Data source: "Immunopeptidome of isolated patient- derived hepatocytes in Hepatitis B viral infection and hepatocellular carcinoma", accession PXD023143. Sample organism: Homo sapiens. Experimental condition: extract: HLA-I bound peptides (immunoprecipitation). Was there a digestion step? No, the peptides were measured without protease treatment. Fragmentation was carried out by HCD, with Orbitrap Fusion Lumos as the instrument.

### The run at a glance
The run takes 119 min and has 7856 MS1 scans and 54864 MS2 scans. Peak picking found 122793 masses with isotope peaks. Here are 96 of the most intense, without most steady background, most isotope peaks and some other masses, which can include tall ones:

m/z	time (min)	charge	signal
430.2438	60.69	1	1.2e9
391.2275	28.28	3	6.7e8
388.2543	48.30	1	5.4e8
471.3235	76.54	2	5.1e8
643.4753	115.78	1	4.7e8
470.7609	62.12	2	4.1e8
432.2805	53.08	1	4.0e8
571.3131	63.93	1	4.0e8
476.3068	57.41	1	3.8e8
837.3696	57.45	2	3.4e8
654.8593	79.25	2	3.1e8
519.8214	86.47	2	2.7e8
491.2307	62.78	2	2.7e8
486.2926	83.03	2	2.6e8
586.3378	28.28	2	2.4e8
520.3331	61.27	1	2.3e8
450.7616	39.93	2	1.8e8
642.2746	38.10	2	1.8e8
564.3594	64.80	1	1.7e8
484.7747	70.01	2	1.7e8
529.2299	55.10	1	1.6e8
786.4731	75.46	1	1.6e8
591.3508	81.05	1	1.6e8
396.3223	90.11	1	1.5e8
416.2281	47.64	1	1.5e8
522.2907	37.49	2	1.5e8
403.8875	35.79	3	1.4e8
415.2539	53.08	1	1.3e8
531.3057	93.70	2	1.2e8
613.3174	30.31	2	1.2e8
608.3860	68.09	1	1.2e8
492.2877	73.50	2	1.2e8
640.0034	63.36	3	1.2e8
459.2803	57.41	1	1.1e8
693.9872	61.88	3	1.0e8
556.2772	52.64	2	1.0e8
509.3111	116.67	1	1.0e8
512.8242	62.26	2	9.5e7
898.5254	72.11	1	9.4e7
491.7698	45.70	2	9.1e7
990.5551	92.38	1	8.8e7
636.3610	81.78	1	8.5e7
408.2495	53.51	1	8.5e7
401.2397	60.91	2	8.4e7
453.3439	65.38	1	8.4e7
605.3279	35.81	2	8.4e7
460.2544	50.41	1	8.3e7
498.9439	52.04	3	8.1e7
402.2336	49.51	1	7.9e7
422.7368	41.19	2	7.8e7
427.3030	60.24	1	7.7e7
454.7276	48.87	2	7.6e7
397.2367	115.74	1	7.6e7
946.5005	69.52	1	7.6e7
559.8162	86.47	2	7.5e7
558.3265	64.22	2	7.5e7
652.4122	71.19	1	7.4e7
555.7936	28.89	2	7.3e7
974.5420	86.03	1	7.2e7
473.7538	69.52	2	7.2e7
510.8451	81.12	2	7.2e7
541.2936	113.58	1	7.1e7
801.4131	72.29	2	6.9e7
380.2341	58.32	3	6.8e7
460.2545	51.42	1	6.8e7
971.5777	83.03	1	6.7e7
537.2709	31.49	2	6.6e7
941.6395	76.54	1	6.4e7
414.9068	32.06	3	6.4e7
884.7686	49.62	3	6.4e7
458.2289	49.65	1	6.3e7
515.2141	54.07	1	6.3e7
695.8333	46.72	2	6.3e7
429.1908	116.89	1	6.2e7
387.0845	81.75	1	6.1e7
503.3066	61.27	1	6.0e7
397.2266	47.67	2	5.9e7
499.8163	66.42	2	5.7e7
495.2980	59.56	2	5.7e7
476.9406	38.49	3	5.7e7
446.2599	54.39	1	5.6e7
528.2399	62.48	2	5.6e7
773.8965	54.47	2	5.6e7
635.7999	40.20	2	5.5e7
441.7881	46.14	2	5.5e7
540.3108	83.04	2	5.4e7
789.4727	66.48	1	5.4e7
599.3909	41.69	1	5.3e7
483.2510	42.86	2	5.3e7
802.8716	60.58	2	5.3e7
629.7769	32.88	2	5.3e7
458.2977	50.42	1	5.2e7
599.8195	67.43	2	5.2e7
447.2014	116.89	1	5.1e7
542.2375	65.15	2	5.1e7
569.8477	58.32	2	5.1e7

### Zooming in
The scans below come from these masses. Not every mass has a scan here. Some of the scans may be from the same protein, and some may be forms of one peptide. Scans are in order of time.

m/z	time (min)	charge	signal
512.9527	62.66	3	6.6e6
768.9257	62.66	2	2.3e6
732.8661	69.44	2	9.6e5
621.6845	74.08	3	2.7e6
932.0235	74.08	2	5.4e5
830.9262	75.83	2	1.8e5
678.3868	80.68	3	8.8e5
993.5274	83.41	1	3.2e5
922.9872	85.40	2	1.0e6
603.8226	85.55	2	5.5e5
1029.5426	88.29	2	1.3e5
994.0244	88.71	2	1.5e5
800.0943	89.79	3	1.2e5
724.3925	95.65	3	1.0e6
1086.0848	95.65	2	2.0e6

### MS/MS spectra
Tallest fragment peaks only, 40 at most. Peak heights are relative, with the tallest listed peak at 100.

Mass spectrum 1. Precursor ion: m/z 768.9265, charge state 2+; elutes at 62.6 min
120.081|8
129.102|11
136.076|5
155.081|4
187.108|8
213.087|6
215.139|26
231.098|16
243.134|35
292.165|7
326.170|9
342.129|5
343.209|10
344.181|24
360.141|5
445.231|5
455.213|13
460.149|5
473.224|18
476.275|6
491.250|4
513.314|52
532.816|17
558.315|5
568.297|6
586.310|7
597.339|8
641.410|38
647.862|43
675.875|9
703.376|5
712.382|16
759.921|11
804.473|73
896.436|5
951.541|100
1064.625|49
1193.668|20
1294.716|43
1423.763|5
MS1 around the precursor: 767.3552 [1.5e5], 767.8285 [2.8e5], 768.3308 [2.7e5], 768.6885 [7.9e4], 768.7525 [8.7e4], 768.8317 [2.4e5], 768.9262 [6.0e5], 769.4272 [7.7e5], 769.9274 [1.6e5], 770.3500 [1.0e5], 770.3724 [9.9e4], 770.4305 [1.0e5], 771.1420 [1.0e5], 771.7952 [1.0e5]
Ion assignments: y(2) at 187.108, y(3) at 343.209, y(5) at 513.314, y(6) at 641.410, y(7) at 804.473, y(8) at 951.541, y(8)++ at 476.275, y(9) at 1064.625, y(9)++ at 532.816, y(10) at 1193.668, y(10)++ at 597.339, y(11) at 1294.716, y(11)++ at 647.862, y(12) at 1423.763, y(12)++ at 712.382, b(2) at 243.134, b(3) at 344.181, b(4) at 473.224, b(5) at 586.310, b(7) at 896.436, b(11)++ at 675.875, y(12)-H2O++ at 703.376, b(3)-H2O at 326.170, b(4)-H2O at 455.213, b(5)-H2O at 568.297, a(2) at 215.139, a(4) at 445.231, a(5) at 558.315, prec-H2O++ at 759.921, internal ET-H2O at 213.087, internal ET at 231.098, internal YK at 292.165, internal ETE-H2O at 342.129, internal ETE at 360.141, internal TELF at 491.250, imm F at 120.081, imm Y at 136.076
Proposed sequence: LETELFYKGIRPA
Conf.: 99%
From: ATP synthase F(1) complex subunit alpha, mitochondrial (ATP5F1A, P25705)

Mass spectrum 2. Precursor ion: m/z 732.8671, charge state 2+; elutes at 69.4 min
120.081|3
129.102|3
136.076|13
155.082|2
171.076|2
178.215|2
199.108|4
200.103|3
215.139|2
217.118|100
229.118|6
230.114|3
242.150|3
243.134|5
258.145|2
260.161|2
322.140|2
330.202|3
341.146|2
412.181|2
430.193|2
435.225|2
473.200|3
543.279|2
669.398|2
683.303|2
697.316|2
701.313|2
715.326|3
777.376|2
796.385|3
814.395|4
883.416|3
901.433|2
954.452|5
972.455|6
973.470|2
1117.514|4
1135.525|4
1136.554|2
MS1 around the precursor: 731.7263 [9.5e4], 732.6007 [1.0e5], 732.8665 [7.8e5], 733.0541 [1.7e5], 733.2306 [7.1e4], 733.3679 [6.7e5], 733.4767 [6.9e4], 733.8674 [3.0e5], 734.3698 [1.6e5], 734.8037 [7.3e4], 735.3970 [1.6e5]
Ion assignments: y(2) at 217.118, y(3) at 330.202, b(2) at 243.134, b(5) at 543.279, b(7) at 715.326, b(8) at 814.395, b(9) at 901.433, b(10) at 972.455, b(11) at 1135.525, y(2)-H2O at 199.108, b(7)-H2O at 697.316, b(8)-H2O at 796.385, b(9)-H2O at 883.416, b(10)-H2O at 954.452, b(11)-H2O at 1117.514, a(2) at 215.139, internal QA at 200.103, internal TQ at 230.114, internal VSA at 258.145, internal SAY at 322.140, internal ETQA at 430.193, internal SAYI at 435.225, imm Y at 136.076
Proposed sequence: IETQAGDVSAYIPT
Conf.: 99%
From: ATP synthase F(1) complex subunit alpha, mitochondrial (ATP5F1A, P25705)

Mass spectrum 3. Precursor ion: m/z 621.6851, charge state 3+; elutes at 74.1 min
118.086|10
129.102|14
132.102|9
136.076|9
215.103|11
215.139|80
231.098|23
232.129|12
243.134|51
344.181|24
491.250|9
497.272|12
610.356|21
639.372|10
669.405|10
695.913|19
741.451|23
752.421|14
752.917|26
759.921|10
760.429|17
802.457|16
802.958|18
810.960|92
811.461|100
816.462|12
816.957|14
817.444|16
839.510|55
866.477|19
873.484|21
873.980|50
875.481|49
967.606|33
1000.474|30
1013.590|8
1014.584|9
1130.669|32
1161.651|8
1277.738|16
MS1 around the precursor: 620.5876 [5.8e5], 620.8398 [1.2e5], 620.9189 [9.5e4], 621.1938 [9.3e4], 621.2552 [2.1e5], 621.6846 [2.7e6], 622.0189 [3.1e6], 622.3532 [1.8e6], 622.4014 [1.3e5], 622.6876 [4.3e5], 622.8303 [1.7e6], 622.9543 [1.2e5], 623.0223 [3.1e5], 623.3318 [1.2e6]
Compared with scan 1, this peptide measures about 326.20 Da heavier. Recurring here: scan 1's b(2) and b(3). Shifted by that mass: that scan's y(3) to 669.405 (y(6) here), y(5) to 839.510 (y(8) here), y(6) to 967.606 (y(9) here), y(7) to 1130.669 (y(10) here), y(8) to 1277.738 (y(11) here).
Ion assignments: y(1) at 118.086, y(2) at 232.129, y(6) at 669.405, y(8) at 839.510, y(9) at 967.606, y(10) at 1130.669, y(11) at 1277.738, y(11)++ at 639.372, y(12)++ at 695.913, y(13)++ at 760.429, y(14)++ at 810.960, y(15)++ at 875.481, b(2) at 243.134, b(3) at 344.181, b(13)++ at 759.921, b(14)++ at 816.462, b(15)++ at 873.484, y(2)-NH3 at 215.103, y(15)-H2O++ at 866.477, a(2) at 215.139, internal ET at 231.098, internal TELF at 491.250, imm Y at 136.076, y(14)++ isotope at 811.461
Proposed sequence: LETELFYKGIRPAINV
Conf.: 99%
From: ATP synthase F(1) complex subunit alpha, mitochondrial (ATP5F1A, P25705)

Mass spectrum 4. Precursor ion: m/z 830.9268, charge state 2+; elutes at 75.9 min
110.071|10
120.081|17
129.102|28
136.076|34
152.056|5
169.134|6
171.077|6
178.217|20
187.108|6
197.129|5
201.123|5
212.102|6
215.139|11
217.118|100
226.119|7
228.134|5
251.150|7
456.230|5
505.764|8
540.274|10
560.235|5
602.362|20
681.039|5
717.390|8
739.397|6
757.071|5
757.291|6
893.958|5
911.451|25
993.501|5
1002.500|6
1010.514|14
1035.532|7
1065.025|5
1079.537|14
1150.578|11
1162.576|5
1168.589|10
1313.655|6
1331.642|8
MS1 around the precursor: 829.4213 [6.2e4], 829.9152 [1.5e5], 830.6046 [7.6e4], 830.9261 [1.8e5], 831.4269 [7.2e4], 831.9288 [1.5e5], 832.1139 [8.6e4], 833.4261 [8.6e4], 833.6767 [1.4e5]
Compared with scan 2, this peptide measures about 196.12 Da heavier. Recurring here: scan 2's y(2). Shifted by that mass: that scan's b(5) to 739.397 (b(7) here), b(7) to 911.451 (b(9) here), b(8) to 1010.514 (b(10) here), b(10) to 1168.589 (b(12) here), b(11) to 1331.642 (b(13) here).
Ion assignments: y(2) at 217.118, y(10) at 993.501, b(2) at 197.129, b(7) at 739.397, b(9) at 911.451, b(10) at 1010.514, b(12) at 1168.589, b(13) at 1331.642, b(11)-H2O at 1079.537, b(12)-H2O at 1150.578, b(13)-H2O at 1313.655, a(2) at 169.134, internal VS at 187.108, imm Y at 136.076
Proposed sequence: PVIETQAGDVSAYIPT
Conf.: 99%
From: ATP synthase F(1) complex subunit alpha, mitochondrial (ATP5F1A, P25705)

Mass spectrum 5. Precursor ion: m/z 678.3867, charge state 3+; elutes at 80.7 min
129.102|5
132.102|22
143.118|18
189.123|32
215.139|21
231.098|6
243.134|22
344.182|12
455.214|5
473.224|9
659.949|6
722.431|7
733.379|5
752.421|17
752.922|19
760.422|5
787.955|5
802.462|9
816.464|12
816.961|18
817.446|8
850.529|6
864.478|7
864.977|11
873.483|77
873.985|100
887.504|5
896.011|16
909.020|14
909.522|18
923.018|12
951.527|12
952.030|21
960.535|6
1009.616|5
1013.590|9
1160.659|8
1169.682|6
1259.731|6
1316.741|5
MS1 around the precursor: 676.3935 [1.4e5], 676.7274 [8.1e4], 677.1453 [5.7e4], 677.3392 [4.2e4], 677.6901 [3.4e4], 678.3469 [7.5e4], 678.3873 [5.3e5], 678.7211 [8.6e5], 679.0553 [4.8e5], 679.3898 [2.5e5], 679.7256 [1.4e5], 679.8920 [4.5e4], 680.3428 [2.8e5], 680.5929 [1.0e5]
Relative to scan 3, this peptide measures about 170.10 Da heavier. The peaks in common include that scan's b(2), b(3), b(14)++ and b(15)++. Shifted by that mass, divided by the ion's charge: scan 3's y(8) to 1009.616 (y(10) here), y(14)++ to 896.011 (y(16)++ here), y(15)++ to 960.535 (y(17)++ here).
Ion assignments: y(1) at 132.102, y(2) at 189.123, y(10) at 1009.616, y(16)++ at 896.011, y(17)++ at 960.535, b(2) at 243.134, b(3) at 344.182, b(4) at 473.224, b(6) at 733.379, b(14)++ at 816.464, b(15)++ at 873.483, b(16)++ at 923.018, b(17)++ at 951.527, y(16)-NH3++ at 887.504, b(4)-H2O at 455.214, b(15)-H2O++ at 864.478, b(15)-NH3++ at 864.977, a(2) at 215.139, internal ET at 231.098, b(14)++ isotope at 816.961, b(15)++ isotope at 873.985, b(17)++ isotope at 952.030
Proposed sequence: LETELFYKGIRPAINVGL
Conf.: 99%
From: ATP synthase F(1) complex subunit alpha, mitochondrial (ATP5F1A, P25705)

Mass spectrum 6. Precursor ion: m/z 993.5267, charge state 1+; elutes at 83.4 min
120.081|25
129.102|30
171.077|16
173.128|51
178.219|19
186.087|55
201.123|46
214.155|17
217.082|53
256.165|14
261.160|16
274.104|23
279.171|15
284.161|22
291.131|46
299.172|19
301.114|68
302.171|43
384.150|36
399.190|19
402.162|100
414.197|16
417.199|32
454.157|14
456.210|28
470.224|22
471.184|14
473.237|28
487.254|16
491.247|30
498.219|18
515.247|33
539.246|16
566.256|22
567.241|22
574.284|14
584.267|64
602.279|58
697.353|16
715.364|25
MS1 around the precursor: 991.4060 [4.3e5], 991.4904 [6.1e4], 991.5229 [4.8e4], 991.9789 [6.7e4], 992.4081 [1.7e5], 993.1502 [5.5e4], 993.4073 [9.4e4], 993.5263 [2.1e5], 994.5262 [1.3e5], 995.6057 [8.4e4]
Ion assignments: y(2) at 279.171, b(2) at 201.123, b(3) at 302.171, b(4) at 417.199, b(6) at 602.279, b(7) at 715.364, y(2)-H2O at 261.160, b(4)-H2O at 399.190, b(5)-H2O at 456.210, b(6)-H2O at 584.267, b(7)-H2O at 697.353, a(2) at 173.128, a(6) at 574.284, internal TDG at 274.104, internal GQI at 299.172, internal DGQ at 301.114, internal TDGQ at 402.162, internal DGQI at 414.197, imm F at 120.081
Proposed sequence: SITDGQIFL
Conf.: 95%
From: ATP synthase F(1) complex subunit alpha, mitochondrial (ATP5F1A, P25705)

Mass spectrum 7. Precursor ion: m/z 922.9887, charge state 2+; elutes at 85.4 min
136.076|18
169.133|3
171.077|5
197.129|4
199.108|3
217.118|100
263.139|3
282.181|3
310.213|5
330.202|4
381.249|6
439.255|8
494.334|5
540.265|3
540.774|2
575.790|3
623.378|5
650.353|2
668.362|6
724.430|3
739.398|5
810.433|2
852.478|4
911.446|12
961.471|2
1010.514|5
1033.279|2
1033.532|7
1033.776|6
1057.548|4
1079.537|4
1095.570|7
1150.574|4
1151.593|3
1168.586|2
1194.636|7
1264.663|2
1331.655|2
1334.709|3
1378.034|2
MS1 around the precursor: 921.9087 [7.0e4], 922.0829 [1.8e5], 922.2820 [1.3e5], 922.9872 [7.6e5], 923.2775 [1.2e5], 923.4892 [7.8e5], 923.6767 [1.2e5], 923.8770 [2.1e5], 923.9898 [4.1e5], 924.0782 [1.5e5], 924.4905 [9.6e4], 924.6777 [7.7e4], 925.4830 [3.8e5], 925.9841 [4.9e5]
Compared with scan 4, the neutral mass is about 184.12 Da heavier. The peaks in common include scan 4's y(2). Moved by the same mass: that scan's b(2) to 381.249 (b(4) here), b(9) to 1095.570 (b(11) here), b(10) to 1194.636 (b(12) here).
Ion assignments: y(2) at 217.118, y(3) at 330.202, b(3) at 282.181, b(4) at 381.249, b(5) at 494.334, b(6) at 623.378, b(7) at 724.430, b(8) at 852.478, b(11) at 1095.570, b(12) at 1194.636, y(2)-H2O at 199.108, internal PV-CO at 169.133, internal PV at 197.129, internal LPV at 310.213, internal PVIE at 439.255, internal PVIETQ at 668.362, imm Y at 136.076
Proposed sequence: ALPVIETQAGDVSAYIPT
Conf.: 99%
From: ATP synthase F(1) complex subunit alpha, mitochondrial (ATP5F1A, P25705)

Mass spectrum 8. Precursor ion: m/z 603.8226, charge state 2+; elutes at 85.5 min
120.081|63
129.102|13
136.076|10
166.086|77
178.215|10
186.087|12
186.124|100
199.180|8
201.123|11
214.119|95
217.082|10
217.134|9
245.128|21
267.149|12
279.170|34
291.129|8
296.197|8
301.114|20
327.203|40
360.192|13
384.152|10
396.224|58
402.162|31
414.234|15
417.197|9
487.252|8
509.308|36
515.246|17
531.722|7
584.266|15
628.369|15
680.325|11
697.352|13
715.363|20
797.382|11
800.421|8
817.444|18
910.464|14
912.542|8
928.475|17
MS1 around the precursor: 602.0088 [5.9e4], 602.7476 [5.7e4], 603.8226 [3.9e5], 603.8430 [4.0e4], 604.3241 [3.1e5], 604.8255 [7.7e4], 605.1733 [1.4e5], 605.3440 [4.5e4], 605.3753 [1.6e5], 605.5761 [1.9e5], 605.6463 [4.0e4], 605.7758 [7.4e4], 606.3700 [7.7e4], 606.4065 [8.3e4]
Ion assignments: y(1) at 166.086, y(2) at 279.170, y(6) at 680.325, b(2) at 214.119, b(3) at 327.203, b(4) at 414.234, b(6) at 628.369, b(8) at 800.421, b(9) at 928.475, b(4)-H2O at 396.224, b(5)-H2O at 509.308, b(9)-H2O at 910.464, a(2) at 186.124, internal GQ at 186.087, internal IS at 201.123, internal TD at 217.082, internal DGQ at 301.114, internal TDGQ at 402.162, internal SITD at 417.197, imm F at 120.081
Proposed sequence: NVISITDGQIF
Conf.: 99%
From: ATP synthase F(1) complex subunit alpha, mitochondrial (ATP5F1A, P25705)

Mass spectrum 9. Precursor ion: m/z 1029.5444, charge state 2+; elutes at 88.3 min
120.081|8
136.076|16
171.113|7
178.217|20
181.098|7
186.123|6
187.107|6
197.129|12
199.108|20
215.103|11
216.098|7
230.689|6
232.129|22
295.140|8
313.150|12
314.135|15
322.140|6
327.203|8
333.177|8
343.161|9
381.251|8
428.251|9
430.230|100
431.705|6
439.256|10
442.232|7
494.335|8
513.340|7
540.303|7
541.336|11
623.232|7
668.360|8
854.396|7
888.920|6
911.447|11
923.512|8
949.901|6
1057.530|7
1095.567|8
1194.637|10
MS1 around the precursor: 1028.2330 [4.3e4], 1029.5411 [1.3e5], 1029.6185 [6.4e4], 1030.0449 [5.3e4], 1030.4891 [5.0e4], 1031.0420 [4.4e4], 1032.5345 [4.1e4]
Relative to scan 7, this peptide measures about 213.11 Da heavier. The peaks in common include scan 7's b(4), b(5), b(11) and b(12). Moved by the same mass: that scan's y(2) to 430.230 (y(4) here).
Ion assignments: y(2) at 232.129, y(3) at 333.177, y(4) at 430.230, b(4) at 381.251, b(5) at 494.335, b(9) at 923.512, b(11) at 1095.567, b(12) at 1194.637, y(2)-NH3 at 215.103, internal PT-CO at 171.113, internal PT-H2O at 181.098, internal VS at 187.107, internal PV at 197.129, internal PT at 199.108, internal TN at 216.098, internal PTN-H2O at 295.140, internal PTN at 313.150, internal SAY at 322.140, internal AGDV at 343.161, internal PVIE at 439.256, internal PVIET at 540.303, internal PVIETQ at 668.360, imm Y at 136.076
Proposed sequence: ALPVIETQAGDVSAYIPTNV
Conf.: 90%
From: ATP synthase F(1) complex subunit alpha, mitochondrial (ATP5F1A, P25705)

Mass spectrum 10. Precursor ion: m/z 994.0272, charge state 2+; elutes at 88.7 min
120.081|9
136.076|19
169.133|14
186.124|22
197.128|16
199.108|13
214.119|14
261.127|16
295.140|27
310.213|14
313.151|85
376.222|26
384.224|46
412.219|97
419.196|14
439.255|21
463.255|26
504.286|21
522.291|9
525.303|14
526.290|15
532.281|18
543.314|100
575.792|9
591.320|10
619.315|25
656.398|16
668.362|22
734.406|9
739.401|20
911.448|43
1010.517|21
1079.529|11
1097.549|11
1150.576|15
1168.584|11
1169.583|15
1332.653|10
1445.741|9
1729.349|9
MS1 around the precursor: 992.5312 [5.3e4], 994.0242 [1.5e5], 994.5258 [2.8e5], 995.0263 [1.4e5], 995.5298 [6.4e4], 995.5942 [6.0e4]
Compared with scan 4, this peptide measures about 326.20 Da heavier. Shared peaks include scan 4's b(2), b(7), b(9), b(10) and b(12). Shifted by that mass: that scan's y(2) to 543.314 (y(5) here).
Ion assignments: y(5) at 543.314, y(6) at 656.398, b(2) at 197.128, b(3) at 310.213, b(4) at 439.255, b(6) at 668.362, b(7) at 739.401, b(9) at 911.448, b(10) at 1010.517, b(11) at 1097.549, b(12) at 1168.584, y(5)-H2O at 525.303, y(5)-NH3 at 526.290, b(5)-H2O at 522.291, b(11)-H2O at 1079.529, b(12)-H2O at 1150.576, a(2) at 169.133, internal NV-CO at 186.124, internal PT at 199.108, internal NV at 214.119, internal PTN-H2O at 295.140, internal PTN at 313.151, internal PTNV at 412.219, imm Y at 136.076, b(12) isotope at 1169.583
Proposed sequence: PVIETQAGDVSAYIPTNVI
Conf.: 99%
From: ATP synthase F(1) complex subunit alpha, mitochondrial (ATP5F1A, P25705)

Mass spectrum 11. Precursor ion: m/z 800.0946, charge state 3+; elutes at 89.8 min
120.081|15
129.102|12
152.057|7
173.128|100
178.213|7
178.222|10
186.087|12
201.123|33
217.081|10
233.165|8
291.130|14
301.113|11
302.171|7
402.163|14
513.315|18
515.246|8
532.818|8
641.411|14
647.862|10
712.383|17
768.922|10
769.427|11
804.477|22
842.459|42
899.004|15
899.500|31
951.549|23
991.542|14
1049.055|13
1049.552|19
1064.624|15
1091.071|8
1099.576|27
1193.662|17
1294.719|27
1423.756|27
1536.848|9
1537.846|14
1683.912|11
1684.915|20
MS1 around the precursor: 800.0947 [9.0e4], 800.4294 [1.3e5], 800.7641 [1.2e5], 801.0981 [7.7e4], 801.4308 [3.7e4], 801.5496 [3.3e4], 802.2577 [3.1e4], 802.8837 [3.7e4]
Compared with scan 1, the neutral mass is about 861.42 Da heavier. The peaks in common include scan 1's y(8), y(9), y(9)++, y(10), y(11), y(11)++, y(12) and y(12)++.
Ion assignments: y(5) at 513.315, y(6) at 641.411, y(7) at 804.477, y(8) at 951.549, y(9) at 1064.624, y(9)++ at 532.818, y(10) at 1193.662, y(11) at 1294.719, y(11)++ at 647.862, y(12) at 1423.756, y(12)++ at 712.383, y(13) at 1536.848, y(13)++ at 768.922, y(14) at 1683.912, y(14)++ at 842.459, y(15)++ at 899.004, y(17)++ at 991.542, y(18)++ at 1049.055, y(19)++ at 1099.576, b(2) at 201.123, b(3) at 302.171, y(19)-NH3++ at 1091.071, a(2) at 173.128, internal GQ at 186.087, internal TD at 217.081, internal DGQ at 301.113, internal TDGQ at 402.163, imm F at 120.081, y(13)++ isotope at 769.427, y(15)++ isotope at 899.500, y(18)++ isotope at 1049.552, y(13) isotope at 1537.846, y(14) isotope at 1684.915
Proposed sequence: SITDGQIFLETELFYKGIRPA
Conf.: 99%
From: ATP synthase F(1) complex subunit alpha, mitochondrial (ATP5F1A, P25705)

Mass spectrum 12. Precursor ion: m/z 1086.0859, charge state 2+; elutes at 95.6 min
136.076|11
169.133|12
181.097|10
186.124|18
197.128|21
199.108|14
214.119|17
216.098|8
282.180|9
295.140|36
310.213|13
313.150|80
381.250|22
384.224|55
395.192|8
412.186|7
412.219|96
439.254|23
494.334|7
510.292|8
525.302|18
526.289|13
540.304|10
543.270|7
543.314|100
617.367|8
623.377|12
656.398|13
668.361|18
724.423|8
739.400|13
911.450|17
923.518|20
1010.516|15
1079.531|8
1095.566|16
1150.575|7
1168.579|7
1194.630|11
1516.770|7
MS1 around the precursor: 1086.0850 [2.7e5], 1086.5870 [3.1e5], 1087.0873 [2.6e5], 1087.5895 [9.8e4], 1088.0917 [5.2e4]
Compared with scan 9, this peptide measures about 113.08 Da heavier. Recurring here: that scan's b(4), b(5), b(9), b(11) and b(12). Shifted by that mass: scan 9's y(4) to 543.314 (y(5) here).
Ion assignments: y(5) at 543.314, y(6) at 656.398, b(3) at 282.180, b(4) at 381.250, b(5) at 494.334, b(6) at 623.377, b(7) at 724.423, b(9) at 923.518, b(11) at 1095.566, b(12) at 1194.630, y(5)-H2O at 525.302, y(5)-NH3 at 526.289, internal PTN-H2O at 295.140, internal LPV at 310.213, internal PTN at 313.150, internal PTNV at 412.219, internal PVIE at 439.254, internal PVIET at 540.304, internal PVIETQ at 668.361, imm Y at 136.076
Proposed sequence: ALPVIETQAGDVSAYIPTNVI
Conf.: 99%
From: ATP synthase F(1) complex subunit alpha, mitochondrial (ATP5F1A, P25705)

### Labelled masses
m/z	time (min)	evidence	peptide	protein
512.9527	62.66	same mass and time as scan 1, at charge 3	LETELFYKGIRPA	ATP5F1A
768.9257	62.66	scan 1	LETELFYKGIRPA	ATP5F1A
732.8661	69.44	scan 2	IETQAGDVSAYIPT	ATP5F1A
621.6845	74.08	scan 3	LETELFYKGIRPAINV	ATP5F1A
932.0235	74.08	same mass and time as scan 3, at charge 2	LETELFYKGIRPAINV	ATP5F1A
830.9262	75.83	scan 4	PVIETQAGDVSAYIPT	ATP5F1A
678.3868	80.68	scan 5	LETELFYKGIRPAINVGL	ATP5F1A
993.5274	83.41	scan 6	SITDGQIFL	ATP5F1A
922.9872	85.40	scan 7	ALPVIETQAGDVSAYIPT	ATP5F1A
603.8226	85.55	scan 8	NVISITDGQIF	ATP5F1A
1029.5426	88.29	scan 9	ALPVIETQAGDVSAYIPTNV	ATP5F1A
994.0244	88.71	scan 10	PVIETQAGDVSAYIPTNVI	ATP5F1A
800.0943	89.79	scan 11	SITDGQIFLETELFYKGIRPA	ATP5F1A
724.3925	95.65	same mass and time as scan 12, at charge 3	ALPVIETQAGDVSAYIPTNVI	ATP5F1A
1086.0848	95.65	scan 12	ALPVIETQAGDVSAYIPTNVI	ATP5F1A

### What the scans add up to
- Scans 1, 2, 3, 4, 5, 6, 7, 8, 9, 10, 11 and 12: 12 peptides of ATP synthase F(1) complex subunit alpha, mitochondrial (ATP5F1A, P25705). These scans cover residues 366-412 of its 553 residues.